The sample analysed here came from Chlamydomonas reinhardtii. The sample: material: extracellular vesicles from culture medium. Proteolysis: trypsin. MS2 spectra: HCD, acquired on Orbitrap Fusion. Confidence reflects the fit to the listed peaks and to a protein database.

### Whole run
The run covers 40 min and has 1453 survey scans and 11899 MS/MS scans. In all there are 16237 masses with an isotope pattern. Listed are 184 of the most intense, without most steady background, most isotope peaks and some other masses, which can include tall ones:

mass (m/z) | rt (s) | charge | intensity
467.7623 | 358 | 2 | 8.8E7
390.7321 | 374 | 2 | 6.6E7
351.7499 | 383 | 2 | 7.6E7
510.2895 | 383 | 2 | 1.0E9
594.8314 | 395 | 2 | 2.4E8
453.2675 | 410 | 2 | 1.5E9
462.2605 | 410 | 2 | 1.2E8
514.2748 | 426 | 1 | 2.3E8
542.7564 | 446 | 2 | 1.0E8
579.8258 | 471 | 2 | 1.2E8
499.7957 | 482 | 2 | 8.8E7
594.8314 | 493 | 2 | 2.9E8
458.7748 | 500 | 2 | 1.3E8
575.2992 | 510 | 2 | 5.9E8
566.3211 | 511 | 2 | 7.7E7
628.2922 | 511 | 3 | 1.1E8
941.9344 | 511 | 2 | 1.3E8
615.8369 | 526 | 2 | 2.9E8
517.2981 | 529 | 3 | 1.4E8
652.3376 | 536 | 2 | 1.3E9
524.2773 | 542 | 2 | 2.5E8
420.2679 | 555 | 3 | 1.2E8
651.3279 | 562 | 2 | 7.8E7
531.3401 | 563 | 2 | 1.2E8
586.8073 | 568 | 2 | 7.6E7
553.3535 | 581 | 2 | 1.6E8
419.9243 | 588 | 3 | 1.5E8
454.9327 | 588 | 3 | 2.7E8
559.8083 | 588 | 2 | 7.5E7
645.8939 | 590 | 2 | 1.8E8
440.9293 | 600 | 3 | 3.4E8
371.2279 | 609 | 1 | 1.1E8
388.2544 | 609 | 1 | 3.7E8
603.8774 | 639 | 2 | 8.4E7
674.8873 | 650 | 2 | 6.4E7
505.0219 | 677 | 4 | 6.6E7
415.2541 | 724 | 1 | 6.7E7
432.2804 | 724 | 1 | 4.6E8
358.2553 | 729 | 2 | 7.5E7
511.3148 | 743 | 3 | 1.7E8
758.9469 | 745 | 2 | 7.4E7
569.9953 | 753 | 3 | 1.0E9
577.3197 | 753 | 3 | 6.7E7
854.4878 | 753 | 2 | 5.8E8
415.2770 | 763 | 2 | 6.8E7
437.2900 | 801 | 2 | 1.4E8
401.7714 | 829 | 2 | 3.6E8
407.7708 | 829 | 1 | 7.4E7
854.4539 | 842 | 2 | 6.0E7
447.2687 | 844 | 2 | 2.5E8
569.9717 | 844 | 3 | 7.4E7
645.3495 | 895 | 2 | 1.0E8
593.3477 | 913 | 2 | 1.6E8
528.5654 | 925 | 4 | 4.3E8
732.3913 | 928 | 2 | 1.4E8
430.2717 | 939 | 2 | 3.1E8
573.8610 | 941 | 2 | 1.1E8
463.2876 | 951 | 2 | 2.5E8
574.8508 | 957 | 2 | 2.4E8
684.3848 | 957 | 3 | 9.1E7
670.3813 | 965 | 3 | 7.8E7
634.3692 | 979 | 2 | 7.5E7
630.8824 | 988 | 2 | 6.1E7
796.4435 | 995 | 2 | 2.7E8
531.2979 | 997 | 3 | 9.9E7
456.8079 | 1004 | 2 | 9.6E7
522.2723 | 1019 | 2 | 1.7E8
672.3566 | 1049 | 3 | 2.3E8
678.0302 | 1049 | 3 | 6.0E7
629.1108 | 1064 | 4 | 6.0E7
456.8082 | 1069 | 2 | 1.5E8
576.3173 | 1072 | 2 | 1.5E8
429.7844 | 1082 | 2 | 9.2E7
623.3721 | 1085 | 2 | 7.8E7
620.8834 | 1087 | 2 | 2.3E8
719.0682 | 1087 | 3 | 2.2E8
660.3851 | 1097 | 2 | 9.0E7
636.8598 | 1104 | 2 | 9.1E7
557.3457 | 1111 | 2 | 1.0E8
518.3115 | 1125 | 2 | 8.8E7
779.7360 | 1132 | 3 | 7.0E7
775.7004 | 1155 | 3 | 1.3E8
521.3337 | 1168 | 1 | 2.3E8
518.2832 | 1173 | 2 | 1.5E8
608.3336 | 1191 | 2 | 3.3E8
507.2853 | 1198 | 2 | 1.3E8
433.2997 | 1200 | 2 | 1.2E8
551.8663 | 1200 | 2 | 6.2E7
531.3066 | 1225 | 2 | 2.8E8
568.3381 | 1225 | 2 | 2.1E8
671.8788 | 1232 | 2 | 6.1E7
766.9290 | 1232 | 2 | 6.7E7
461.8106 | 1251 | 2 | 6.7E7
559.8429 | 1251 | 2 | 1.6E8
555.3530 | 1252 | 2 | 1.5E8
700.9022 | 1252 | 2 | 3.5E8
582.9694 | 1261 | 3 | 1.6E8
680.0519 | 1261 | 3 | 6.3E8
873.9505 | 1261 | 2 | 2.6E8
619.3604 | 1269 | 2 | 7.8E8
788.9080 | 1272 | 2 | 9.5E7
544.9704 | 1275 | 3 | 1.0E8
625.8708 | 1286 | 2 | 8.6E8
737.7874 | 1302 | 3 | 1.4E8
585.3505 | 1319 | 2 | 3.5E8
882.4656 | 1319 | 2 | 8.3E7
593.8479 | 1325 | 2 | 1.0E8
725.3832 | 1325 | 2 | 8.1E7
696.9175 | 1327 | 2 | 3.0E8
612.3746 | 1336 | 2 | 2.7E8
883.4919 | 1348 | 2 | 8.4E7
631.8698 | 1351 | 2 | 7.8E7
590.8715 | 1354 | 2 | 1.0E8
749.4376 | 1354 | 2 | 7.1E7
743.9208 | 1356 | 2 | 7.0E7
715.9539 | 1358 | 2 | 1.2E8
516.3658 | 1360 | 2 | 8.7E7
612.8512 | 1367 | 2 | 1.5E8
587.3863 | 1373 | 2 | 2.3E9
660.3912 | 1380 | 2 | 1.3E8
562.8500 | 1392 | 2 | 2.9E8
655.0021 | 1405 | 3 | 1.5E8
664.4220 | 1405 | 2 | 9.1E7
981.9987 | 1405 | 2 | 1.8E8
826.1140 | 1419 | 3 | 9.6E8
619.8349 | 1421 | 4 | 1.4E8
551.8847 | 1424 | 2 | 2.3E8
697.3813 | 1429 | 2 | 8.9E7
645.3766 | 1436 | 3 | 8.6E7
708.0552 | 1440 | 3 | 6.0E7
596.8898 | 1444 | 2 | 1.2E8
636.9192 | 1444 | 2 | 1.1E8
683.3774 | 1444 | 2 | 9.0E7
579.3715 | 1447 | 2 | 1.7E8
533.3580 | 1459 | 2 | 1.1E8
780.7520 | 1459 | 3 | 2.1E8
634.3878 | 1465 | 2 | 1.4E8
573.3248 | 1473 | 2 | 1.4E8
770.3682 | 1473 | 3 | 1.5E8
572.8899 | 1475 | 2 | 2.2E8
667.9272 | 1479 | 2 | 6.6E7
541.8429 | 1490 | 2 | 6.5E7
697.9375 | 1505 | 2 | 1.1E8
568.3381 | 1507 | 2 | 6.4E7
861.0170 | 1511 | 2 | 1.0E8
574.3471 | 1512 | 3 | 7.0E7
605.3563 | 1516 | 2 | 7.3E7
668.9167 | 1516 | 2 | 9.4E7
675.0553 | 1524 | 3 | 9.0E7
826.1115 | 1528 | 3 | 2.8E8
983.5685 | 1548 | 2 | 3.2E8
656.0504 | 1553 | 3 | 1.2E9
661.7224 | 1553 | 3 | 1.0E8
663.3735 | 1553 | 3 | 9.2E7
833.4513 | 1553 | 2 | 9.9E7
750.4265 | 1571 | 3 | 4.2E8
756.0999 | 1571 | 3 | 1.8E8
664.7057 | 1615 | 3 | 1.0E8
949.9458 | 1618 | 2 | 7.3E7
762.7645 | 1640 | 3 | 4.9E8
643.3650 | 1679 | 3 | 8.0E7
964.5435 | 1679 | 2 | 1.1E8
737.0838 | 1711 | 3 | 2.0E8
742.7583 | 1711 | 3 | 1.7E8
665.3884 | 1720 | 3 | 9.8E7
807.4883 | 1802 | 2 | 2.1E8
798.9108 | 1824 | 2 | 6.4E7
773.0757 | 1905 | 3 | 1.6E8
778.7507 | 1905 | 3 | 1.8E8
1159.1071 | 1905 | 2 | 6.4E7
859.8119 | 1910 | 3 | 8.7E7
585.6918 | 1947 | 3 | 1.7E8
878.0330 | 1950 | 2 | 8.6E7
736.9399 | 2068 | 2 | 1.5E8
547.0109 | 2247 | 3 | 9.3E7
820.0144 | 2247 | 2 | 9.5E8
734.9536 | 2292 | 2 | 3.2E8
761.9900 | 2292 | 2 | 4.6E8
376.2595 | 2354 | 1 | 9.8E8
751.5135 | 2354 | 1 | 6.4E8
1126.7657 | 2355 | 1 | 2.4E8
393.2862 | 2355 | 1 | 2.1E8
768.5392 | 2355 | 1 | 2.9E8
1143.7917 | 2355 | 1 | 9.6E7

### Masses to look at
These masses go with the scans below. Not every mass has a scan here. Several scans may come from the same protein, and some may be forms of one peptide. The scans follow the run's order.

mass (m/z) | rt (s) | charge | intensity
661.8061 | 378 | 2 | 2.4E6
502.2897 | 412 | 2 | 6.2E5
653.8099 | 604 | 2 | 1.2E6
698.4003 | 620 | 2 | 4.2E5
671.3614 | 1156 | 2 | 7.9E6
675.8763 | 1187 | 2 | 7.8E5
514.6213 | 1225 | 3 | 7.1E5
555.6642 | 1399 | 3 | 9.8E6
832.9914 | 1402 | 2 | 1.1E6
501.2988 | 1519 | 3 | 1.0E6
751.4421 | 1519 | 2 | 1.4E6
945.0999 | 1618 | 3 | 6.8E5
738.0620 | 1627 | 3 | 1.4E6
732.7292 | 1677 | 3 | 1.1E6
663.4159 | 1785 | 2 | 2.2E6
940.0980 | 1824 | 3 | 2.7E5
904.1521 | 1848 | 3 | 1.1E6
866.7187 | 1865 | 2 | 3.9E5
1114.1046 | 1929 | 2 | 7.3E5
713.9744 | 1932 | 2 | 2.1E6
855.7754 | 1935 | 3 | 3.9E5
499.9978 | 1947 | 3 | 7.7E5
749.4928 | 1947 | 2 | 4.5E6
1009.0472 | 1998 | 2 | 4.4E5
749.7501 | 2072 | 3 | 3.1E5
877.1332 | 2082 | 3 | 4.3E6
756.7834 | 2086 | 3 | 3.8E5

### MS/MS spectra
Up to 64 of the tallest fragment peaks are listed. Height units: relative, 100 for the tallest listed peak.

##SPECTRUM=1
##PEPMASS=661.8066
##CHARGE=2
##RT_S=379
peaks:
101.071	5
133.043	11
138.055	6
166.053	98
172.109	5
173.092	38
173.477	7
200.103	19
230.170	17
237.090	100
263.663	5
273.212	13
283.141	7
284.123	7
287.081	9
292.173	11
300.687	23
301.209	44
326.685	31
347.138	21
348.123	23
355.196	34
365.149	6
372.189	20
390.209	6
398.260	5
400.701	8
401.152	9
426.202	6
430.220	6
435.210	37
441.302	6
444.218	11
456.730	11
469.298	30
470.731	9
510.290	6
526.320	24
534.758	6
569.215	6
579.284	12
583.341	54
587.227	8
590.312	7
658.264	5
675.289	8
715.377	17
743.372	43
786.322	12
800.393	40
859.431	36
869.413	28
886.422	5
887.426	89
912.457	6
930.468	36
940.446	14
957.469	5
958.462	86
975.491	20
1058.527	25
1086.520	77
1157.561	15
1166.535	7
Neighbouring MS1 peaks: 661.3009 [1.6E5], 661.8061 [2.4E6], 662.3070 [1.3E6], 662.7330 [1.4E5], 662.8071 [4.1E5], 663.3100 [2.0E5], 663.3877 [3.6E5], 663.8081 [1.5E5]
Fragment matches: [(166.053, "y1 +M[Oxidation]"), (237.090, "y2 +A"), (365.149, "y3 +Q"), (301.209, "b1 +[TMT6plex]-A"), (398.260, "b2 +P"), (469.298, "b3 +A"), (526.320, "b4 +G"), (583.341, "b5 +G"), (743.372, "b6 +C[Carbamidomethyl]"), (800.393, "b7 +G"), (887.426, "b8 +S"), (958.462, "b9 +A"), (1086.520, "b10 +Q"), (1157.561, "b11 +A"), (173.092, "y2-CH4SO"), (347.138, "y3-H2O"), (348.123, "y3-NH3"), (372.189, "y4-CH4SO"), (869.413, "b8-H2O"), (940.446, "b9-H2O"), (273.212, "a1"), (441.302, "a3"), (715.377, "a6"), (859.431, "a8"), (930.468, "a9"), (1058.527, "a10"), (172.109, "int AQ-CO"), (200.103, "int AQ"), (283.141, "int PAGG"), (101.071, "imm. Q"), (133.043, "imm. C(cam)"), (230.170, "intact tag")]
Best match: [TMT6plex]-APAGGC[Carbamidomethyl]GSAQAM[Oxidation]
Confidence: very strong
Also possible: n/a

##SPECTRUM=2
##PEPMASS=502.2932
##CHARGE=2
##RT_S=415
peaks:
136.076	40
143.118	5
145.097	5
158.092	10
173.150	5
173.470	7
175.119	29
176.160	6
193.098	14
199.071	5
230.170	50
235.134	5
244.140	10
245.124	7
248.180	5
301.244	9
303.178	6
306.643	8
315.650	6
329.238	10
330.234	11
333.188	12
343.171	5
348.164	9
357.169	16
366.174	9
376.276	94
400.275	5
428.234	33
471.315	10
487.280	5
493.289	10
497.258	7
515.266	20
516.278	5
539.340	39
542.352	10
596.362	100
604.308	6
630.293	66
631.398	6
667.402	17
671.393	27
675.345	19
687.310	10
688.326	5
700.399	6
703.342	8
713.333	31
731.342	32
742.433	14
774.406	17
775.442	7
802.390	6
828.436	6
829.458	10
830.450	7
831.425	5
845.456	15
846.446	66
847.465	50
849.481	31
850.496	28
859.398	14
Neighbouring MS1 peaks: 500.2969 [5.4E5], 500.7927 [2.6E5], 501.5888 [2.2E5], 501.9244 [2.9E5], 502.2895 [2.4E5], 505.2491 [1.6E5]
Fragment matches: [(175.119, "y1 +R"), (333.188, "y3 +AS"), (604.308, "y6 +AAE"), (675.345, "y7 +A"), (329.238, "b1 +[TMT6plex]-V"), (400.275, "b2 +A"), (471.315, "b3 +A"), (542.352, "b4 +A"), (671.393, "b5 +E"), (742.433, "b6 +A"), (829.458, "b7 +S"), (158.092, "y1-NH3"), (244.140, "y2-H2O"), (245.124, "y2-NH3"), (515.266, "y5-H2O"), (301.244, "a1"), (493.289, "parent-H2O++"), (230.170, "intact tag")]
Best match: [TMT6plex]-VAAAEASR
Confidence: very strong
Also possible: n/a

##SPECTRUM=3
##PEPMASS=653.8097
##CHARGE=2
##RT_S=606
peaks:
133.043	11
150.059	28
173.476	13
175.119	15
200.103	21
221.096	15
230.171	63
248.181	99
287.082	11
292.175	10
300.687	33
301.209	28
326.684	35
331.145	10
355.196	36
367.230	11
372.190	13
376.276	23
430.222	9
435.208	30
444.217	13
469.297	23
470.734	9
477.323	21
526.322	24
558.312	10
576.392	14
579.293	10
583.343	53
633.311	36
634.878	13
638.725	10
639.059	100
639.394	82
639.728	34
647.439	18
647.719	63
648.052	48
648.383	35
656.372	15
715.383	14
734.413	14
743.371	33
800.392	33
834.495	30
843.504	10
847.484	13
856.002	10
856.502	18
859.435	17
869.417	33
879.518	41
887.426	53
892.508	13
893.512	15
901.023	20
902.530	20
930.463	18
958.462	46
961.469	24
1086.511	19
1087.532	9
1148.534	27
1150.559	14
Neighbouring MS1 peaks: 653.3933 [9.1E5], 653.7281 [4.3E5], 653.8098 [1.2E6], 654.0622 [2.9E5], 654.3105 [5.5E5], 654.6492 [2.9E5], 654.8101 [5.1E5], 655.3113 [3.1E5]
Relative to scan 1, the neutral mass is about 15.99 Da lighter. The peaks in common include scan 1's b3, b4, b5, b6, b7, b8, b9 and b10. Shifted by that mass: scan 1's y1 to 150.059, y2 to 221.096.
Fragment matches: [(150.059, "y1 +M"), (221.096, "y2 +A"), (301.209, "b1 +[TMT6plex]-A"), (469.297, "b3 +PA"), (526.322, "b4 +G"), (583.343, "b5 +G"), (743.371, "b6 +C[Carbamidomethyl]"), (800.392, "b7 +G"), (887.426, "b8 +S"), (958.462, "b9 +A"), (1086.511, "b10 +Q"), (331.145, "y3-H2O"), (869.417, "b8-H2O"), (859.435, "a8"), (930.463, "a9"), (133.043, "imm. C(cam)"), (230.171, "intact tag")]
Best match: [TMT6plex]-APAGGC[Carbamidomethyl]GSAQAM
Confidence: very strong
Also possible: n/a

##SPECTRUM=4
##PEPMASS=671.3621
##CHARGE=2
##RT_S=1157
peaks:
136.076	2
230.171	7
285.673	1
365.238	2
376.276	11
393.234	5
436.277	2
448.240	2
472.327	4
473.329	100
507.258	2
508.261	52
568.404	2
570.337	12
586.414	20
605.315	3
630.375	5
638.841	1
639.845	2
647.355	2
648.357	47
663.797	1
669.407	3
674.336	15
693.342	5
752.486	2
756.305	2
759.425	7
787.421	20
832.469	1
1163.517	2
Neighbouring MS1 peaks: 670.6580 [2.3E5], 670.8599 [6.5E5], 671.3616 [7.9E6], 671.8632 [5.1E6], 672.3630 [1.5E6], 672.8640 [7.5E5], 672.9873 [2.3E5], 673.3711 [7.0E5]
Fragment matches: [(376.276, "y1 +K[TMT6plex]"), (473.329, "y2 +P"), (586.414, "y3 +L"), (393.234, "b1 +[TMT6plex]-Y"), (508.261, "b2 +D"), (605.315, "b3 +P"), (756.305, "b4 +C[Trioxidation]"), (568.404, "y3-H2O"), (365.238, "a1"), (136.076, "imm. Y"), (230.171, "intact tag")]
Best match: [TMT6plex]-YDPC[Trioxidation]LPK[TMT6plex]
Confidence: strong
Also possible: n/a

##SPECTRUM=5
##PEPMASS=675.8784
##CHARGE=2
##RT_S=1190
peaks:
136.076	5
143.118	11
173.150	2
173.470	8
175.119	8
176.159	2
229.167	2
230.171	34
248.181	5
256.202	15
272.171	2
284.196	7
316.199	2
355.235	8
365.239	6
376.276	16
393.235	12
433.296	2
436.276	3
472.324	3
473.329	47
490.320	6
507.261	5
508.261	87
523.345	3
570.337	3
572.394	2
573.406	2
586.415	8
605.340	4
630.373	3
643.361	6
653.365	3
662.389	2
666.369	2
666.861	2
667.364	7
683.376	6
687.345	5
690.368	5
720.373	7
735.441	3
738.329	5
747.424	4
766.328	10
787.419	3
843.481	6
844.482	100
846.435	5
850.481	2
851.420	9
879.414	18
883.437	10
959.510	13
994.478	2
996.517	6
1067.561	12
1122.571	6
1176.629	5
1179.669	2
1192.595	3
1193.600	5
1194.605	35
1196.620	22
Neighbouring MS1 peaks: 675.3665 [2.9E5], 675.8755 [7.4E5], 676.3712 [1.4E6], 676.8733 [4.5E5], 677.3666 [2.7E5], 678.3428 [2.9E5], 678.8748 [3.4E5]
Against scan 4, this peptide measures about 9.03 Da heavier. The peaks in common include scan 4's b1, b2, y1, y2 and y3.
Fragment matches: [(376.276, "y1 +K[TMT6plex]"), (473.329, "y2 +P"), (586.415, "y3 +L"), (393.235, "b1 +[TMT6plex]-Y"), (508.261, "b2 +D"), (365.239, "a1"), (667.364, "parent-NH3++"), (136.076, "imm. Y"), (230.171, "intact tag")]
Best match: [TMT6plex]-YDPC[Carbamidomethyl]LPK[TMT6plex]
Confidence: strong
Also possible: n/a

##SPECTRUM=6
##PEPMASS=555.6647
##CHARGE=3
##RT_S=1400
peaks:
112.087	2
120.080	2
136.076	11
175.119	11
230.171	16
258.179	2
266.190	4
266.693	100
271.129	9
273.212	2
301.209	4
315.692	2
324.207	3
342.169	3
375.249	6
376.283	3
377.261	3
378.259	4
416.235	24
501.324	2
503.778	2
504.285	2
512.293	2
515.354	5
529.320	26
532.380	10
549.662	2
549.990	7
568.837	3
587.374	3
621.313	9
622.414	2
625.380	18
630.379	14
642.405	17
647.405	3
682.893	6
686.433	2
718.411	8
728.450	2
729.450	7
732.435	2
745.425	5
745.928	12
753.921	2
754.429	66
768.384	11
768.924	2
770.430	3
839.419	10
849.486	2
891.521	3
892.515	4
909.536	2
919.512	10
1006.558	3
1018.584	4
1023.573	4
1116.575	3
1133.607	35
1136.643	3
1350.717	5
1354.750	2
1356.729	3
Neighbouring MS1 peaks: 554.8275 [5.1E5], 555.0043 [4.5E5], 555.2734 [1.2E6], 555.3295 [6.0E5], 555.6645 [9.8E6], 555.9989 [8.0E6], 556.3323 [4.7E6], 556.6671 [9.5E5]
Fragment matches: [(175.119, "y1 +R"), (532.380, "y2 +K[TMT6plex]"), (266.693, "y2++"), (647.405, "y3 +N[Deamidated]"), (324.207, "y3++"), (909.536, "y5 +YV"), (1023.573, "y6 +N"), (512.293, "y6++"), (568.837, "y7++ +I"), (625.380, "y8++ +I"), (682.893, "y9++ +D"), (301.209, "b1 +[TMT6plex]-A"), (416.235, "b2 +D"), (529.320, "b3 +I"), (642.405, "b4 +I"), (919.512, "b6 +NY"), (1018.584, "b7 +V"), (1133.607, "b8 +N[Deamidated]"), (515.354, "y2-NH3"), (258.179, "y2-NH3++"), (630.379, "y3-NH3"), (315.692, "y3-NH3++"), (729.450, "y4-NH3"), (892.515, "y5-NH3"), (1006.558, "y6-NH3"), (503.778, "y6-NH3++"), (1116.575, "b8-NH3"), (273.212, "a1"), (501.324, "a3"), (891.521, "a6"), (549.662, "parent-H2O+++"), (549.990, "parent-NH3+++"), (504.285, "int IINY"), (112.087, "imm. R-NH3"), (136.076, "imm. Y"), (230.171, "intact tag")]
Best match: [TMT6plex]-ADIINYVN[Deamidated]K[TMT6plex]R
Confidence: very strong
Also possible: n/a

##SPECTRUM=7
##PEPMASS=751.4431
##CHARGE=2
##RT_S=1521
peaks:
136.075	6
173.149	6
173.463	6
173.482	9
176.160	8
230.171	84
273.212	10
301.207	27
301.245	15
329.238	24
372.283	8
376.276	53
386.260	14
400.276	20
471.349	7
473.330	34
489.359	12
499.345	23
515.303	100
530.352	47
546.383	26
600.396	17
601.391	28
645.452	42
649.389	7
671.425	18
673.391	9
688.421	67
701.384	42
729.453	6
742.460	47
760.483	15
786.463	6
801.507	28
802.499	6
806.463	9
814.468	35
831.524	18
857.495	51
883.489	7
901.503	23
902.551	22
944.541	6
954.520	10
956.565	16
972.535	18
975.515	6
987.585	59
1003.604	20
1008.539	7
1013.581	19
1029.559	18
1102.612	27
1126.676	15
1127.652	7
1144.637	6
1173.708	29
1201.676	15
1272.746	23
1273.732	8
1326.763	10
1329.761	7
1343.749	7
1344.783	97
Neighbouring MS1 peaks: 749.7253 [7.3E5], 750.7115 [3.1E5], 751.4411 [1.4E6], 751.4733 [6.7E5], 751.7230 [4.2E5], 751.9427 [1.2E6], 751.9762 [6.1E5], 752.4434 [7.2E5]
Fragment matches: [(376.276, "y1 +K[TMT6plex]"), (473.330, "y2 +P"), (530.352, "y3 +G"), (601.391, "y4 +A"), (688.421, "y5 +S"), (801.507, "y6 +I"), (987.585, "y7 +W"), (1102.612, "y8 +D"), (1201.676, "y9 +V"), (301.207, "b1 +[TMT6plex]-A"), (400.276, "b2 +V"), (515.303, "b3 +D"), (701.384, "b4 +W"), (814.468, "b5 +I"), (901.503, "b6 +S"), (972.535, "b7 +A"), (1029.559, "b8 +G"), (883.489, "b6-H2O"), (954.520, "b7-H2O"), (273.212, "a1"), (372.283, "a2"), (673.391, "a4"), (944.541, "a7"), (230.171, "intact tag")]
Best match: [TMT6plex]-AVDWISAGPK[TMT6plex]
Confidence: very strong
Also possible: n/a

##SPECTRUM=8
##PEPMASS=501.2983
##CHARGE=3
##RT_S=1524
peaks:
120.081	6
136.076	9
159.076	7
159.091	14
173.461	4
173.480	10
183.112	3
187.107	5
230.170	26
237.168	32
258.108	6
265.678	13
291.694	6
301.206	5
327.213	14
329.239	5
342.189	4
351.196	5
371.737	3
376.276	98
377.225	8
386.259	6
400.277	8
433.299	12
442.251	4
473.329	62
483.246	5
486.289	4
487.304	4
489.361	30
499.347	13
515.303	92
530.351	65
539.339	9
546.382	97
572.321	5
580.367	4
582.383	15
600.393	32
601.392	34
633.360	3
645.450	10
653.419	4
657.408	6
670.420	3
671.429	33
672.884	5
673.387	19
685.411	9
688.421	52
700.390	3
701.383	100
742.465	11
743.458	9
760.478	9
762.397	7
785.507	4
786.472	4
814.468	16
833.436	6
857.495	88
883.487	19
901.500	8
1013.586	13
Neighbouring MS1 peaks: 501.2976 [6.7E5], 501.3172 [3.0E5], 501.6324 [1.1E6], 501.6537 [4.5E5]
Same neutral mass as scan 7, at another charge and at about the same time. The peaks in common include that scan's b4, b5, b6, y1, y2, y3, y4 and y5.
Fragment matches: [(376.276, "y1 +K[TMT6plex]"), (473.329, "y2 +P"), (237.168, "y2++"), (530.351, "y3 +G"), (265.678, "y3++"), (601.392, "y4 +A"), (688.421, "y5 +S"), (301.206, "b1 +[TMT6plex]-A"), (400.277, "b2 +V"), (515.303, "b3 +D"), (701.383, "b4 +W"), (814.468, "b5 +I"), (901.500, "b6 +S"), (883.487, "b6-H2O"), (487.304, "a3"), (673.387, "a4"), (786.472, "a5"), (159.076, "int SA"), (159.091, "imm. W"), (230.170, "intact tag")]
Best match: [TMT6plex]-AVDWISAGPK[TMT6plex]
Confidence: very strong
Also possible: n/a

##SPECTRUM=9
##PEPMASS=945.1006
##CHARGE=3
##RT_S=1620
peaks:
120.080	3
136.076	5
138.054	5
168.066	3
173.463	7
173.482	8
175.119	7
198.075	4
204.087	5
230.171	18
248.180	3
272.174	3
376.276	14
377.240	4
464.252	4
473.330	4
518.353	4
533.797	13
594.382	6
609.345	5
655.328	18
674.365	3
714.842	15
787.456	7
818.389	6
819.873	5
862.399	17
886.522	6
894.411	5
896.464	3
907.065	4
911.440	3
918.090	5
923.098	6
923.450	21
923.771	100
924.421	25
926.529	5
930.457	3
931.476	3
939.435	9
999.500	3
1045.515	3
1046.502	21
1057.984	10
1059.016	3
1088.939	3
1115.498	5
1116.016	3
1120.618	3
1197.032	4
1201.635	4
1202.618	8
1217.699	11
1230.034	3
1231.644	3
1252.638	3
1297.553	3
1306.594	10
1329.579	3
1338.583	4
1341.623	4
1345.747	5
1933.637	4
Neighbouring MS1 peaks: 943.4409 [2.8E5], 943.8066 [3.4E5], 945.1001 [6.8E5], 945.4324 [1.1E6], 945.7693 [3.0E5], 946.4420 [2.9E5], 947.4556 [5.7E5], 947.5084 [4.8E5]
Fragment matches: [(376.276, "y1 +K[TMT6plex]"), (594.382, "y3 +AF"), (533.797, "y7++"), (714.842, "y10++ +C[Carbamidomethyl]SD"), (894.411, "y13++ +M[Oxidation]PD"), (377.240, "b1 +[TMT6plex]-F"), (655.328, "b3 +YD"), (818.389, "b4 +Y"), (931.476, "b5 +L"), (1046.502, "b6 +D"), (862.399, "y13-CH4SO++"), (1341.623, "b9-CH4SO"), (923.771, "parent-CH4SO+++"), (939.435, "parent-NH3+++"), (120.080, "imm. F"), (136.076, "imm. Y"), (230.171, "intact tag")]
Best match: [TMT6plex]-FYDYLDM[Oxidation]PDC[Carbamidomethyl]SDSNRDAFK[TMT6plex]
Confidence: very strong
Also possible: n/a

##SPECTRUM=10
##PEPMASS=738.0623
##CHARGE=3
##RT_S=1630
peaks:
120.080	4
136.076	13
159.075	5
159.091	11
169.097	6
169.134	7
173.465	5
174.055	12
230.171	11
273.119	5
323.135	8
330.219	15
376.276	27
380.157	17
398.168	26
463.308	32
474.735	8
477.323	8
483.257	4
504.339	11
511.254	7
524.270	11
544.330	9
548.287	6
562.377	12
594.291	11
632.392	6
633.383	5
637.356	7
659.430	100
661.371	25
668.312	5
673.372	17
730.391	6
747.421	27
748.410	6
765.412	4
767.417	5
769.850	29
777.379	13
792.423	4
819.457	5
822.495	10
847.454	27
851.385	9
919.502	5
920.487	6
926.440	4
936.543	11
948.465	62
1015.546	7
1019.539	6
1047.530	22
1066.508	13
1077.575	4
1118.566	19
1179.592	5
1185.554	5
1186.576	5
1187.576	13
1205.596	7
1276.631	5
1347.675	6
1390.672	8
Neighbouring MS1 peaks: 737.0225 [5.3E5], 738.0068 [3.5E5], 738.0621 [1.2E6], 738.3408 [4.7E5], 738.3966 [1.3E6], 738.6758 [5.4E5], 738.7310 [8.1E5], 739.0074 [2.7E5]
Fragment matches: [(376.276, "y1 +K[TMT6plex]"), (463.308, "y2 +S"), (562.377, "y3 +V"), (659.430, "y4 +P"), (330.219, "y4++"), (822.495, "y5 +Y"), (936.543, "y6 +N"), (544.330, "b3 +[TMT6plex]-NSI"), (673.372, "b4 +E"), (730.391, "b5 +G"), (948.465, "b6 +W[Dioxidation]"), (1047.530, "b7 +V"), (1118.566, "b8 +A"), (1205.596, "b9 +S"), (1276.631, "b10 +A"), (1390.672, "b11 +N"), (919.502, "y6-NH3"), (1077.575, "y8-NH3"), (1187.576, "b9-H2O"), (1019.539, "a7"), (159.075, "int AS"), (273.119, "int SAN"), (136.076, "imm. Y"), (159.091, "imm. W"), (230.171, "intact tag")]
Best match: [TMT6plex]-NSIEGW[Dioxidation]VASANYPVSK[TMT6plex]
Confidence: strong
Also possible: n/a

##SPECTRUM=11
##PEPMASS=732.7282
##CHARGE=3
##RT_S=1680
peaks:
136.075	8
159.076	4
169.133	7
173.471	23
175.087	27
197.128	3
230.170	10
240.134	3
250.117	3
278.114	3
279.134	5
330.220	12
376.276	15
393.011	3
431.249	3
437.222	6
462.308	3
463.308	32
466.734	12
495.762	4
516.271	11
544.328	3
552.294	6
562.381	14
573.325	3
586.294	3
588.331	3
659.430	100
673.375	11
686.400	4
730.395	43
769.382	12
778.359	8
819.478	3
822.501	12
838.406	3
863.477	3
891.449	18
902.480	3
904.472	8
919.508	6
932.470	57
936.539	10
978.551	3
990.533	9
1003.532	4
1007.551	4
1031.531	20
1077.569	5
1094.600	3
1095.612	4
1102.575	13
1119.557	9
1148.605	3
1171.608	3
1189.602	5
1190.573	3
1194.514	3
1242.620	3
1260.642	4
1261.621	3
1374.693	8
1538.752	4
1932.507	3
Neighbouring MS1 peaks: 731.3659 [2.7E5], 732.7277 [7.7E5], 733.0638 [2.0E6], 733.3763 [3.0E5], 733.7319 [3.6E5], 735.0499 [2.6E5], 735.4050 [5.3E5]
Relative to scan 10, this peptide measures about 16.00 Da lighter. The peaks in common include scan 10's b5, y1, y2, y3, y4, y4++, y5 and y6. Moved by the same mass: scan 10's b6 to 932.470, b7 to 1031.531, b8 to 1102.575, b9 to 1189.602, b10 to 1260.642.
Fragment matches: [(376.276, "y1 +K[TMT6plex]"), (463.308, "y2 +S"), (562.381, "y3 +V"), (659.430, "y4 +P"), (330.220, "y4++"), (822.501, "y5 +Y"), (936.539, "y6 +N"), (1094.600, "y8 +SA"), (431.249, "b2 +[TMT6plex]-NS"), (544.328, "b3 +I"), (673.375, "b4 +E"), (730.395, "b5 +G"), (932.470, "b6 +W[Oxidation]"), (1031.531, "b7 +V"), (1102.575, "b8 +A"), (1189.602, "b9 +S"), (1260.642, "b10 +A"), (1374.693, "b11 +N"), (919.508, "y6-NH3"), (990.533, "y7-NH3"), (1077.569, "y8-NH3"), (1148.605, "y9-NH3"), (1171.608, "b9-H2O"), (1242.620, "b10-H2O"), (904.472, "a6"), (159.076, "int AS"), (169.133, "int PV-CO"), (197.128, "int PV"), (250.117, "int NY-CO"), (278.114, "int NY"), (136.075, "imm. Y"), (230.170, "intact tag"), (1095.612, "y8 isotope")]
Best match: [TMT6plex]-NSIEGW[Oxidation]VASANYPVSK[TMT6plex]
Confidence: strong
Also possible: n/a

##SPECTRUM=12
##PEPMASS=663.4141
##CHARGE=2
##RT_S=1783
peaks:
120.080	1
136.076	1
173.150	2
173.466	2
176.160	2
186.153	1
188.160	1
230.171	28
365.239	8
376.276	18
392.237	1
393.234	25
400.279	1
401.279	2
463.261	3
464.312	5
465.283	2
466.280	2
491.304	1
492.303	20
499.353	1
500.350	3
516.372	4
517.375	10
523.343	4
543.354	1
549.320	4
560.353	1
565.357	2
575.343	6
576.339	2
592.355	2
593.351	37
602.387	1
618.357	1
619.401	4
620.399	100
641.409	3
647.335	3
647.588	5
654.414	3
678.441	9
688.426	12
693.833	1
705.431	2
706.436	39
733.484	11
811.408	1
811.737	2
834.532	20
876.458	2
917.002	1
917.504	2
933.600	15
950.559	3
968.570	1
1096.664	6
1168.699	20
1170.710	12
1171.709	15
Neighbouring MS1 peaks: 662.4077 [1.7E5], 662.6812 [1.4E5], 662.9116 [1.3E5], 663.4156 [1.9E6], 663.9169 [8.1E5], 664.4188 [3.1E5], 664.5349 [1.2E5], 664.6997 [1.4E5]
Fragment matches: [(376.276, "y1 +K[TMT6plex]"), (523.343, "y2 +F"), (620.399, "y3 +P"), (733.484, "y4 +I"), (834.532, "y5 +T"), (933.600, "y6 +V"), (393.234, "b1 +[TMT6plex]-Y"), (492.303, "b2 +V"), (593.351, "b3 +T"), (706.436, "b4 +I"), (950.559, "b6 +PF"), (602.387, "y3-H2O"), (575.343, "b3-H2O"), (688.426, "b4-H2O"), (365.239, "a1"), (464.312, "a2"), (565.357, "a3"), (678.441, "a4"), (654.414, "parent-H2O++"), (120.080, "imm. F"), (136.076, "imm. Y"), (230.171, "intact tag")]
Best match: [TMT6plex]-YVTIPFK[TMT6plex]
Confidence: very strong
Also possible: n/a

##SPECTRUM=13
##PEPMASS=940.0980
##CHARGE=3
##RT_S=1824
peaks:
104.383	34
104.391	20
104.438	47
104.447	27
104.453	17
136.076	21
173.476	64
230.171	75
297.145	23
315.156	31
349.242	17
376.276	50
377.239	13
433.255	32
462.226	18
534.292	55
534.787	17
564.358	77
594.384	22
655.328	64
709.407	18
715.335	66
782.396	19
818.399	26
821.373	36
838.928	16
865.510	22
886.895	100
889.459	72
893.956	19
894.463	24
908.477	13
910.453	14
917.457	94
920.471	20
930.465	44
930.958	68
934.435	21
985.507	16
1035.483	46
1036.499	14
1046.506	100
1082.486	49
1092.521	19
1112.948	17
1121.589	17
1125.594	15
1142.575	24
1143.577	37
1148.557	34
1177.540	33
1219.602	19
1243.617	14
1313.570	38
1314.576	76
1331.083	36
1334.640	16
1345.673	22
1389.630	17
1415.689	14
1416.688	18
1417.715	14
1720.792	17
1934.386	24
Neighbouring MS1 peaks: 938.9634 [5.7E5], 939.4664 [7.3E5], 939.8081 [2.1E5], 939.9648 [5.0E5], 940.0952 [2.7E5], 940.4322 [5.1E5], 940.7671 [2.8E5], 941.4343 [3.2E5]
Relative to scan 9, the neutral mass is about 15.01 Da lighter. Recurring here: scan 9's b1, b3, b4, b6, y1 and y3. Moved by the same mass, divided by the ion's charge: that scan's y13++ to 886.895.
Fragment matches: [(376.276, "y1 +K[TMT6plex]"), (594.384, "y3 +AF"), (709.407, "y4 +D"), (865.510, "y5 +R"), (433.255, "y5++"), (534.292, "y7++ +SN[Deamidated]"), (715.335, "y10++ +C[Carbamidomethyl]SD"), (821.373, "y12++ +PD"), (886.895, "y13++ +M"), (1082.486, "y16++ +YLD"), (377.239, "b1 +[TMT6plex]-F"), (655.328, "b3 +YD"), (818.399, "b4 +Y"), (1046.506, "b6 +LD"), (1177.540, "b7 +M"), (1389.630, "b9 +PD"), (1112.948, "b16++"), (349.242, "a1"), (934.435, "parent-NH3+++"), (136.076, "imm. Y"), (230.171, "intact tag")]
Best match: [TMT6plex]-FYDYLDMPDC[Carbamidomethyl]SDSN[Deamidated]RDAFK[TMT6plex]
Confidence: very strong
Also possible: n/a

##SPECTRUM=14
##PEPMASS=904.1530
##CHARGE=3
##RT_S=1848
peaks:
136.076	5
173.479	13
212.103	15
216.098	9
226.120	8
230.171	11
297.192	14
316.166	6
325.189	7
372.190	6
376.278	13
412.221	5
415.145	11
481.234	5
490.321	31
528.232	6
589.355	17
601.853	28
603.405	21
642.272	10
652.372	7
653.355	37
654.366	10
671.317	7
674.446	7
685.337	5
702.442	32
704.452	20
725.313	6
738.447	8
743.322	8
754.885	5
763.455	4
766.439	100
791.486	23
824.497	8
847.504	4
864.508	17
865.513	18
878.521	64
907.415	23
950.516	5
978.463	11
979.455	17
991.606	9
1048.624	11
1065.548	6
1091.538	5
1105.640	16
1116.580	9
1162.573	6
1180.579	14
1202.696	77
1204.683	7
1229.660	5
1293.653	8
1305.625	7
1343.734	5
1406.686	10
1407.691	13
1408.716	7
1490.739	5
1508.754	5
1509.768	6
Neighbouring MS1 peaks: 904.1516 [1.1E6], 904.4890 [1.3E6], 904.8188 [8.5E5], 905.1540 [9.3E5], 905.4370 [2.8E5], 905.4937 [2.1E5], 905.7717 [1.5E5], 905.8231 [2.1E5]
Fragment matches: [(376.278, "y1 +K[TMT6plex]"), (490.321, "y2 +N"), (603.405, "y3 +L"), (704.452, "y4 +T"), (791.486, "y5 +S"), (878.521, "y6 +S"), (991.606, "y7 +I"), (1048.624, "y8 +G"), (1105.640, "y9 +G"), (1202.696, "y10 +P"), (601.853, "y10++"), (652.372, "y11++ +T"), (653.355, "b3 +[TMT6plex]-M[Oxidation]LY"), (766.439, "b4 +I"), (950.516, "b6 +PS"), (1065.548, "b7 +N[Deamidated]"), (1180.579, "b8 +D"), (1293.653, "b9 +L"), (1508.754, "b11 +NT"), (589.355, "b3-CH4SO"), (702.442, "b4-CH4SO"), (1116.580, "b8-CH4SO"), (1162.573, "b8-H2O"), (1229.660, "b9-CH4SO"), (1490.739, "b11-H2O"), (738.447, "a4"), (212.103, "int PGG"), (216.098, "int NT"), (325.189, "int PGGI"), (412.221, "int PGGIS"), (415.145, "int PSN[Deamidated]D"), (528.232, "int PSN[Deamidated]DL"), (642.272, "int PSN[Deamidated]DLN"), (136.076, "imm. Y"), (230.171, "intact tag"), (1509.768, "b11 isotope")]
Best match: [TMT6plex]-M[Oxidation]LYIPSN[Deamidated]DLNTPGGISSTLNK[TMT6plex]
Confidence: very strong
Also possible: n/a

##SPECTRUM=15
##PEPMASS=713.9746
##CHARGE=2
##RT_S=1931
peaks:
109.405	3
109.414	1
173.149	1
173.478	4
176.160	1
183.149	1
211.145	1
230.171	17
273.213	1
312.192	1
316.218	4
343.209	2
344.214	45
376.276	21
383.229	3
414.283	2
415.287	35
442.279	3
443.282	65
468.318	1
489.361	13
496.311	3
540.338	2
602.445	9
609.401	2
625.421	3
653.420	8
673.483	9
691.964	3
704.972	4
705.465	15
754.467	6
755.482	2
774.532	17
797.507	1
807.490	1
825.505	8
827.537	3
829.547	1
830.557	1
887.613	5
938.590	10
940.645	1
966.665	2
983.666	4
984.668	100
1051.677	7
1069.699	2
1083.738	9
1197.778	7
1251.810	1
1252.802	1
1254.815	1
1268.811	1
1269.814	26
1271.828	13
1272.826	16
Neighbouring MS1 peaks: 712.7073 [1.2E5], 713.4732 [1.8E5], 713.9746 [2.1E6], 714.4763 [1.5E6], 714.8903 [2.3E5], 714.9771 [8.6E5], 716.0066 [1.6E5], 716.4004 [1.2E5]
Fragment matches: [(376.276, "y1 +K[TMT6plex]"), (489.361, "y2 +L"), (602.445, "y3 +L"), (673.483, "y4 +A"), (774.532, "y5 +T"), (887.613, "y6 +I"), (984.668, "y7 +P"), (1083.738, "y8 +V"), (344.214, "b1 +[TMT6plex]-N"), (443.282, "b2 +V"), (540.338, "b3 +P"), (653.420, "b4 +I"), (754.467, "b5 +T"), (825.505, "b6 +A"), (938.590, "b7 +L"), (1051.677, "b8 +L"), (966.665, "y7-H2O"), (807.490, "b6-H2O"), (316.218, "a1"), (415.287, "a2"), (625.421, "a4"), (797.507, "a6"), (704.972, "parent-H2O++"), (705.465, "parent-NH3++"), (183.149, "int PI-CO"), (211.145, "int PI"), (312.192, "int PIT"), (383.229, "int PITA"), (496.311, "int PITAL"), (609.401, "int PITALL"), (230.171, "intact tag")]
Best match: [TMT6plex]-NVPITALLK[TMT6plex]
Confidence: very strong
Also possible: n/a

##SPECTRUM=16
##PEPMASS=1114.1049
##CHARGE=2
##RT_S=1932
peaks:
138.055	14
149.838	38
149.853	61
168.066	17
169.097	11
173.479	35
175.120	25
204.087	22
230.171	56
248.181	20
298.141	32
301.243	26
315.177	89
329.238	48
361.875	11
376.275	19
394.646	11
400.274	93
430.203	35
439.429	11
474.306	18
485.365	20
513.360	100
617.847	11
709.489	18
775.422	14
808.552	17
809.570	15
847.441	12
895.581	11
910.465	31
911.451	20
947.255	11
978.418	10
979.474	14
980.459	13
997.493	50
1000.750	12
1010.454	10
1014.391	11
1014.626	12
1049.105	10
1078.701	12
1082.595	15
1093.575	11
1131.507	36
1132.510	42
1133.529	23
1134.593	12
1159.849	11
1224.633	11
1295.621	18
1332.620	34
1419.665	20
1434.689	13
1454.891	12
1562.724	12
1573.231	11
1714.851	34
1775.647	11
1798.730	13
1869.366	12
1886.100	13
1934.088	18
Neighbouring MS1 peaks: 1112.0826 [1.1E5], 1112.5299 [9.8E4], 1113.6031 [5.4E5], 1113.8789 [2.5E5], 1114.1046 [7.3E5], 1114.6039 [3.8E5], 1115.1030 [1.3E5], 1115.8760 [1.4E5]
Fragment matches: none
Best match: no reliable match

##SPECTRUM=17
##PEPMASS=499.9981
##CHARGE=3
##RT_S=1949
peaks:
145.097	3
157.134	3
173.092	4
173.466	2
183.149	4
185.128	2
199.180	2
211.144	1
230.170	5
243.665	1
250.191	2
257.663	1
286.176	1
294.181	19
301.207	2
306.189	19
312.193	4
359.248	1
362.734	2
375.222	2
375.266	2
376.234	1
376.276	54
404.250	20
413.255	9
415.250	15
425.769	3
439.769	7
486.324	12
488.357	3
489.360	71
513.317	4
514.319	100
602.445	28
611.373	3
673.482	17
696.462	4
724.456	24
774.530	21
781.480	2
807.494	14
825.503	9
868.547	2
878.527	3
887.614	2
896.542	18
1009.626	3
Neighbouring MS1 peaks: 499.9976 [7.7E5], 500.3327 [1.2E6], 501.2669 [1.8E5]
Compared with scan 15, the neutral mass is about 71.04 Da heavier. Shared peaks include that scan's y1, y2, y3, y4, y5 and y6. Shifted by that mass: scan 15's b1 to 415.250 (b2 here), b2 to 514.319 (b3 here), b3 to 611.373 (b4 here), b4 to 724.456 (b5 here), b5 to 825.503 (b6 here).
Fragment matches: [(376.276, "y1 +K[TMT6plex]"), (489.360, "y2 +L"), (602.445, "y3 +L"), (673.482, "y4 +A"), (774.530, "y5 +T"), (887.614, "y6 +I"), (301.207, "b1 +[TMT6plex]-A"), (415.250, "b2 +N"), (514.319, "b3 +V"), (611.373, "b4 +P"), (724.456, "b5 +I"), (825.503, "b6 +T"), (896.542, "b7 +A"), (1009.626, "b8 +L"), (359.248, "y1-NH3"), (807.494, "b6-H2O"), (878.527, "b7-H2O"), (486.324, "a3"), (696.462, "a5"), (868.547, "a7"), (145.097, "int TA-CO"), (157.134, "int AL-CO"), (173.092, "int TA"), (183.149, "int PI-CO"), (185.128, "int AL"), (211.144, "int PI"), (286.176, "int ITA"), (294.181, "int PIT-H2O"), (312.193, "int PIT"), (230.170, "intact tag")]
Best match: [TMT6plex]-ANVPITALLK[TMT6plex]
Confidence: very strong
Also possible: n/a

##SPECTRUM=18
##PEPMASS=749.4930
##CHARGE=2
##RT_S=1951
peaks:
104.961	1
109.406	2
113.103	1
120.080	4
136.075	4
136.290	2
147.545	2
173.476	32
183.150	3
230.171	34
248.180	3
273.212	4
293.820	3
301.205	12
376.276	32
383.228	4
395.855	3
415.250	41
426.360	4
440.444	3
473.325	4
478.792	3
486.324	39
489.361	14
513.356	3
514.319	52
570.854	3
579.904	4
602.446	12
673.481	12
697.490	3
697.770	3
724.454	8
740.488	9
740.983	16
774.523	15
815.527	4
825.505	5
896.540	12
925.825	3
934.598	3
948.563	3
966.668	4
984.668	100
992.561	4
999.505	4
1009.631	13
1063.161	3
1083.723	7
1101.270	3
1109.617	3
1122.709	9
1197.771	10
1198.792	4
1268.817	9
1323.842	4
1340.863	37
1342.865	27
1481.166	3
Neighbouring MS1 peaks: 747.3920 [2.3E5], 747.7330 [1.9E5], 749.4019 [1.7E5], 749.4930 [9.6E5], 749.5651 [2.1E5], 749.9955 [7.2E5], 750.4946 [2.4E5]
Same neutral mass as scan 17, in a different charge state and at about the same time. Shared peaks include that scan's b6, b7, b8, y1, y2, y3, y4 and y5.
Fragment matches: [(376.276, "y1 +K[TMT6plex]"), (489.361, "y2 +L"), (602.446, "y3 +L"), (673.481, "y4 +A"), (774.523, "y5 +T"), (984.668, "y7 +PI"), (1083.723, "y8 +V"), (1197.771, "y9 +N"), (301.205, "b1 +[TMT6plex]-A"), (415.250, "b2 +N"), (514.319, "b3 +V"), (724.454, "b5 +PI"), (825.505, "b6 +T"), (896.540, "b7 +A"), (1009.631, "b8 +L"), (1122.709, "b9 +L"), (966.668, "y7-H2O"), (273.212, "a1"), (486.324, "a3"), (740.488, "parent-H2O++"), (740.983, "parent-NH3++"), (383.228, "int PITA"), (230.171, "intact tag")]
Best match: [TMT6plex]-ANVPITALLK[TMT6plex]
Confidence: very strong
Also possible: n/a

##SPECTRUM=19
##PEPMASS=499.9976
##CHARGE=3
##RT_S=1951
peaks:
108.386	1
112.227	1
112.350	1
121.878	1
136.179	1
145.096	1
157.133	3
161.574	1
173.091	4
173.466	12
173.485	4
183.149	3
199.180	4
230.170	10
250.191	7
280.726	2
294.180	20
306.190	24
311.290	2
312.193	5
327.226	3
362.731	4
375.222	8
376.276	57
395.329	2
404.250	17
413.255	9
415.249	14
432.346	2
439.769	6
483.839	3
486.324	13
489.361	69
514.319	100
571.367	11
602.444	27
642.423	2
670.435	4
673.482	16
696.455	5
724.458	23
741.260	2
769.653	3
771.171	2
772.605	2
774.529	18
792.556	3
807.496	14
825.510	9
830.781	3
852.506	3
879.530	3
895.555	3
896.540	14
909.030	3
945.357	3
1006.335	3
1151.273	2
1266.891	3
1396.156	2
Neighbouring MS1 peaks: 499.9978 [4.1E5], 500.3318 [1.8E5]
The same neutral mass as scan 18, at another charge and at about the same time. Shared peaks include scan 18's b5, b6, b7, y1, y2, y3, y4 and y5.
Fragment matches: [(376.276, "y1 +K[TMT6plex]"), (489.361, "y2 +L"), (602.444, "y3 +L"), (673.482, "y4 +A"), (774.529, "y5 +T"), (415.249, "b2 +[TMT6plex]-AN"), (514.319, "b3 +V"), (724.458, "b5 +PI"), (825.510, "b6 +T"), (896.540, "b7 +A"), (807.496, "b6-H2O"), (486.324, "a3"), (145.096, "int TA-CO"), (173.091, "int TA"), (294.180, "int PIT-H2O"), (312.193, "int PIT"), (230.170, "intact tag")]
Best match: [TMT6plex]-ANVPITALLK[TMT6plex]
Confidence: very strong
Also possible: n/a

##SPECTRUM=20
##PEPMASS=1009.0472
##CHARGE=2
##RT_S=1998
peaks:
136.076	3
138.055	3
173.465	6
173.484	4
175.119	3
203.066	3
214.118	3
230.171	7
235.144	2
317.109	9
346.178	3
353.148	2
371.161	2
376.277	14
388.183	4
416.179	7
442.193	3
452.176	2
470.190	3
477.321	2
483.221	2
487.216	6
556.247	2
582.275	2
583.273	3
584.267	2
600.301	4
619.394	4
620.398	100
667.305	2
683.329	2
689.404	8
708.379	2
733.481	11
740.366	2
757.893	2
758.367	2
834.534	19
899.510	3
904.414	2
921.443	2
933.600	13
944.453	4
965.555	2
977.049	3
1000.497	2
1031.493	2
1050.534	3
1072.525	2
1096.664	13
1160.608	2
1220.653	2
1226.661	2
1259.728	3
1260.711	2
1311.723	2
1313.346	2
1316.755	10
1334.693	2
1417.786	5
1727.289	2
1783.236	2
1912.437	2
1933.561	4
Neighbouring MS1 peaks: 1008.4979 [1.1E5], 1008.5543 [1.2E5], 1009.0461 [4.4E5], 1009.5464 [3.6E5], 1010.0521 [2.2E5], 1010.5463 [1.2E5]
Compared with scan 12, the neutral mass is about 691.27 Da heavier. Shared peaks include that scan's y1, y3, y4, y5 and y6.
Fragment matches: [(376.277, "y1 +K[TMT6plex]"), (620.398, "y3 +PF"), (733.481, "y4 +I"), (834.534, "y5 +T"), (933.600, "y6 +V"), (1096.664, "y7 +Y"), (1259.728, "y8 +Y"), (1316.755, "y9 +G"), (1417.786, "y10 +T"), (203.066, "b2 +SD"), (317.109, "b3 +N"), (416.179, "b4 +V"), (487.216, "b5 +A"), (600.301, "b6 +L"), (758.367, "b8 +TG"), (921.443, "b9 +Y"), (899.510, "y14-NH3++"), (470.190, "b5-NH3"), (583.273, "b6-NH3"), (683.329, "b7-H2O"), (740.366, "b8-H2O"), (904.414, "b9-NH3"), (388.183, "a4"), (214.118, "int NV"), (136.076, "imm. Y"), (230.171, "intact tag")]
Best match: SDNVALTGYYVTIPFK[TMT6plex]
Confidence: very strong
Also possible: n/a

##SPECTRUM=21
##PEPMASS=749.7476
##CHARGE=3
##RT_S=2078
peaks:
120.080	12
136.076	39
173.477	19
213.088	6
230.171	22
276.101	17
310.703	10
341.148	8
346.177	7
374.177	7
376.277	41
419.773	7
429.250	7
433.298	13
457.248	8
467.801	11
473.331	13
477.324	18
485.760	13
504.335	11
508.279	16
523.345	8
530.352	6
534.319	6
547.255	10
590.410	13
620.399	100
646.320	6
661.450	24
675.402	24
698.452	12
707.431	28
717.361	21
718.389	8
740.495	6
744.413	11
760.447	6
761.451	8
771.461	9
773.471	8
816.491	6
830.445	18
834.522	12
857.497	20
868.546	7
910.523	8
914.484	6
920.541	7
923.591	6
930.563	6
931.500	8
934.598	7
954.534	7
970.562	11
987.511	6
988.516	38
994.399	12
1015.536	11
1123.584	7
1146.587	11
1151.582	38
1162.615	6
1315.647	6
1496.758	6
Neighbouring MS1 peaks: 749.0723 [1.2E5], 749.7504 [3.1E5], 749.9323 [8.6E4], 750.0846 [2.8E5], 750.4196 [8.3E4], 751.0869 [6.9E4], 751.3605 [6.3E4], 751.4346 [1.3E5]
Relative to scan 20, the neutral mass is about 230.14 Da heavier. Shared peaks include scan 20's y1, y3 and y5. Moved by the same mass: that scan's b3 to 547.255, b4 to 646.320, b5 to 717.361, b6 to 830.445, b8 to 988.516.
Fragment matches: [(376.277, "y1 +K[TMT6plex]"), (523.345, "y2 +F"), (620.399, "y3 +P"), (310.703, "y3++"), (834.522, "y5 +TI"), (547.255, "b3 +[TMT6plex]-SDN[Deamidated]"), (646.320, "b4 +V"), (717.361, "b5 +A"), (830.445, "b6 +L"), (931.500, "b7 +T"), (988.516, "b8 +G"), (1151.582, "b9 +Y"), (1496.758, "b12-H2O"), (1123.584, "a9"), (120.080, "imm. F"), (136.076, "imm. Y"), (230.171, "intact tag")]
Best match: [TMT6plex]-SDN[Deamidated]VALTGYYVTIPFK[TMT6plex]
Confidence: strong
Also possible: n/a

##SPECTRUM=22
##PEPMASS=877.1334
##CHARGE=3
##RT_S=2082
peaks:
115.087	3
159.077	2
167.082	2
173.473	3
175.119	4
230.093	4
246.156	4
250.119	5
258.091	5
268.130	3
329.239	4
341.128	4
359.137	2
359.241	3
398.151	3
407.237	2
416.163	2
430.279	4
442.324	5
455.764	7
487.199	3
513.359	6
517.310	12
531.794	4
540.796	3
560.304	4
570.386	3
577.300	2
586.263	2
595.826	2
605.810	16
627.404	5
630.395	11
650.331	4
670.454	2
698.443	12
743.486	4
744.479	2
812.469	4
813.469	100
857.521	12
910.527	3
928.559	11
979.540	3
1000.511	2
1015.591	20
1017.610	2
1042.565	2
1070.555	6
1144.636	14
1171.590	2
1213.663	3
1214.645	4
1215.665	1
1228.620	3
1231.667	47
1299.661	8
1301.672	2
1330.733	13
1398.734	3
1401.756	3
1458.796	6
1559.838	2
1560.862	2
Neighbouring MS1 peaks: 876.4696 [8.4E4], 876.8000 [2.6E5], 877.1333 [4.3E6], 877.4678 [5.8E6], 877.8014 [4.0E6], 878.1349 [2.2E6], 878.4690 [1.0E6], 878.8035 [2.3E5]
Fragment matches: [(175.119, "y1 +R"), (246.156, "y2 +A"), (359.241, "y3 +L"), (430.279, "y4 +A"), (517.310, "y5 +S"), (630.395, "y6 +L"), (743.486, "y7 +L"), (857.521, "y8 +N"), (928.559, "y9 +A"), (1015.591, "y10 +S"), (1144.636, "y11 +E"), (1231.667, "y12 +S"), (1330.733, "y13 +V"), (1458.796, "y15 +GA"), (1559.838, "y16 +T"), (329.239, "b1 +[TMT6plex]-V"), (442.324, "b2 +I"), (513.359, "b3 +A"), (570.386, "b4 +G"), (627.404, "b5 +G"), (698.443, "b6 +A"), (813.469, "b7 +D"), (910.527, "b8 +P"), (1070.555, "b9 +C[Carbamidomethyl]"), (1171.590, "b10 +T"), (1228.620, "b11 +G"), (1299.661, "b12 +A"), (1398.734, "b13 +V"), (1213.663, "y12-H2O"), (1214.645, "y12-NH3"), (159.077, "int TG"), (258.091, "int PC[Carbamidomethyl]"), (341.128, "int PC[Carbamidomethyl]T-H2O"), (359.137, "int PC[Carbamidomethyl]T"), (416.163, "int PC[Carbamidomethyl]TG"), (487.199, "int PC[Carbamidomethyl]TGA"), (586.263, "int PC[Carbamidomethyl]TGAV")]
Best match: [TMT6plex]-VIAGGADPC[Carbamidomethyl]TGAVSESANLLSALAR
Confidence: very strong
Also possible: n/a

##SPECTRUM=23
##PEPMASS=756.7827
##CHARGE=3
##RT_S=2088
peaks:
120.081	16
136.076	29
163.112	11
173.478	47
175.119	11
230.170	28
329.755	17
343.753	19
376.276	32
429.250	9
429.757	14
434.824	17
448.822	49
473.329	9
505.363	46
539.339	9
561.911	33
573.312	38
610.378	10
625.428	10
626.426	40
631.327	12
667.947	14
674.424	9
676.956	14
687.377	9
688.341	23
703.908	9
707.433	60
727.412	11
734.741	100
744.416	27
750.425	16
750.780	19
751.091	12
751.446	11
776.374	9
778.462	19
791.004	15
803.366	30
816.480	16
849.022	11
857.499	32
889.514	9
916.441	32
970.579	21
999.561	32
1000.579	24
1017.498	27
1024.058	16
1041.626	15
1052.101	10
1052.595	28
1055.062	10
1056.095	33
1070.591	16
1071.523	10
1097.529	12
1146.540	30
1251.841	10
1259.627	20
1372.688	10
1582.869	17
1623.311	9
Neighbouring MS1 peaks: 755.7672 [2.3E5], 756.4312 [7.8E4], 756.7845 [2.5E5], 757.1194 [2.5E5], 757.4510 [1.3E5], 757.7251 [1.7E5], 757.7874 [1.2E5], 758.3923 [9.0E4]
Fragment matches: [(175.119, "y1 +R"), (573.312, "y5"), (688.341, "y6 +D"), (803.366, "y7 +D"), (916.441, "y8 +I"), (1017.498, "y9 +T"), (1146.540, "y10 +E"), (1259.627, "y11 +L"), (343.753, "b2++ +[TMT6plex]-K[TMT6plex]V"), (448.822, "b4++ +PI"), (505.363, "b5++ +L"), (561.911, "b6++ +L"), (1251.841, "b7 +E"), (626.426, "b7++"), (676.956, "b8++ +T"), (791.004, "b10++ +ID"), (667.947, "b8-H2O++"), (750.780, "parent-H2O+++"), (230.170, "intact tag")]
Best match: [TMT6plex]-K[TMT6plex]VPILLETIDDLGNNR
Confidence: very strong
Also possible: n/a

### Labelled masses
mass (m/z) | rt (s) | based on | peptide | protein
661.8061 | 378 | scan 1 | [TMT6plex]-APAGGC[Carbamidomethyl]GSAQAM[Oxidation] | Uncharacterized protein (A0A2K3DJ22)
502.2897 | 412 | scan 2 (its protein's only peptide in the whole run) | [TMT6plex]-VAAAEASR | Epidermal growth factor receptor substrate 15 (A0A2K3DR92) (rests on one peptide)
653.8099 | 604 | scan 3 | [TMT6plex]-APAGGC[Carbamidomethyl]GSAQAM | Uncharacterized protein (A0A2K3DJ22)
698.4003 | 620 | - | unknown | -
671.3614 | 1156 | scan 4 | [TMT6plex]-YDPC[Trioxidation]LPK[TMT6plex] | Uncharacterized protein (A0A2K3DJ22)
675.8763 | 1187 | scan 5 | [TMT6plex]-YDPC[Carbamidomethyl]LPK[TMT6plex] | Uncharacterized protein (A0A2K3DJ22)
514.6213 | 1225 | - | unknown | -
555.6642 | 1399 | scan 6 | [TMT6plex]-ADIINYVN[Deamidated]K[TMT6plex]R | Uncharacterized protein (A0A2K3DJ22)
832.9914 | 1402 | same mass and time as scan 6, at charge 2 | [TMT6plex]-ADIINYVN[Deamidated]K[TMT6plex]R | Uncharacterized protein (A0A2K3DJ22)
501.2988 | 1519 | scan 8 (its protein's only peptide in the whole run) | [TMT6plex]-AVDWISAGPK[TMT6plex] | Alpha 1,4-glycosyltransferase domain-containing protein (A8J8L5) (rests on one peptide)
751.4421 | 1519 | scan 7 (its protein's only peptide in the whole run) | [TMT6plex]-AVDWISAGPK[TMT6plex] | Alpha 1,4-glycosyltransferase domain-containing protein (A8J8L5) (rests on one peptide)
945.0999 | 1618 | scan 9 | [TMT6plex]-FYDYLDM[Oxidation]PDC[Carbamidomethyl]SDSNRDAFK[TMT6plex] | Uncharacterized protein (A0A2K3DJ22)
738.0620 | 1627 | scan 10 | [TMT6plex]-NSIEGW[Dioxidation]VASANYPVSK[TMT6plex] | Uncharacterized protein (A0A2K3DJ22)
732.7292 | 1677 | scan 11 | [TMT6plex]-NSIEGW[Oxidation]VASANYPVSK[TMT6plex] | Uncharacterized protein (A0A2K3DJ22)
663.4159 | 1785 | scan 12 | [TMT6plex]-YVTIPFK[TMT6plex] | Uncharacterized protein (A0A2K3DJ22)
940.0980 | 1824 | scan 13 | [TMT6plex]-FYDYLDMPDC[Carbamidomethyl]SDSN[Deamidated]RDAFK[TMT6plex] | Uncharacterized protein (A0A2K3DJ22)
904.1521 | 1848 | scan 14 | [TMT6plex]-M[Oxidation]LYIPSN[Deamidated]DLNTPGGISSTLNK[TMT6plex] | Uncharacterized protein (A0A2K3DJ22)
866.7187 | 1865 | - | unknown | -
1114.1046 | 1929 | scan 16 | unknown | -
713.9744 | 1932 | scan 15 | [TMT6plex]-NVPITALLK[TMT6plex] | Uncharacterized protein (A0A2K3DJ22)
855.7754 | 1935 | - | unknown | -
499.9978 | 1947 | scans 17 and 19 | [TMT6plex]-ANVPITALLK[TMT6plex] | Uncharacterized protein (A0A2K3DJ22)
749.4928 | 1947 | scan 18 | [TMT6plex]-ANVPITALLK[TMT6plex] | Uncharacterized protein (A0A2K3DJ22)
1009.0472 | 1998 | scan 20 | SDNVALTGYYVTIPFK[TMT6plex] | Uncharacterized protein (A0A2K3DJ22)
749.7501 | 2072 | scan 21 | [TMT6plex]-SDN[Deamidated]VALTGYYVTIPFK[TMT6plex] | Uncharacterized protein (A0A2K3DJ22)
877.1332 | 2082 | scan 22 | [TMT6plex]-VIAGGADPC[Carbamidomethyl]TGAVSESANLLSALAR | Uncharacterized protein (A0A2K3DJ22)
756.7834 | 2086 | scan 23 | [TMT6plex]-K[TMT6plex]VPILLETIDDLGNNR | Uncharacterized protein (A0A2K3DJ22)

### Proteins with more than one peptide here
- Scans 1, 3, 4, 5, 6, 9, 10, 11, 12, 13, 14, 15, 17, 18, 19, 20, 21, 22 and 23: 12 peptides of Uncharacterized protein (CHLRE_07g321400v5, A0A2K3DJ22). These scans cover residues 174-189, 209-229, 236-245, 1041-1052, 1225-1240, 1445-1451, 1595-1639 and 1749-1773 of its 1914 residues.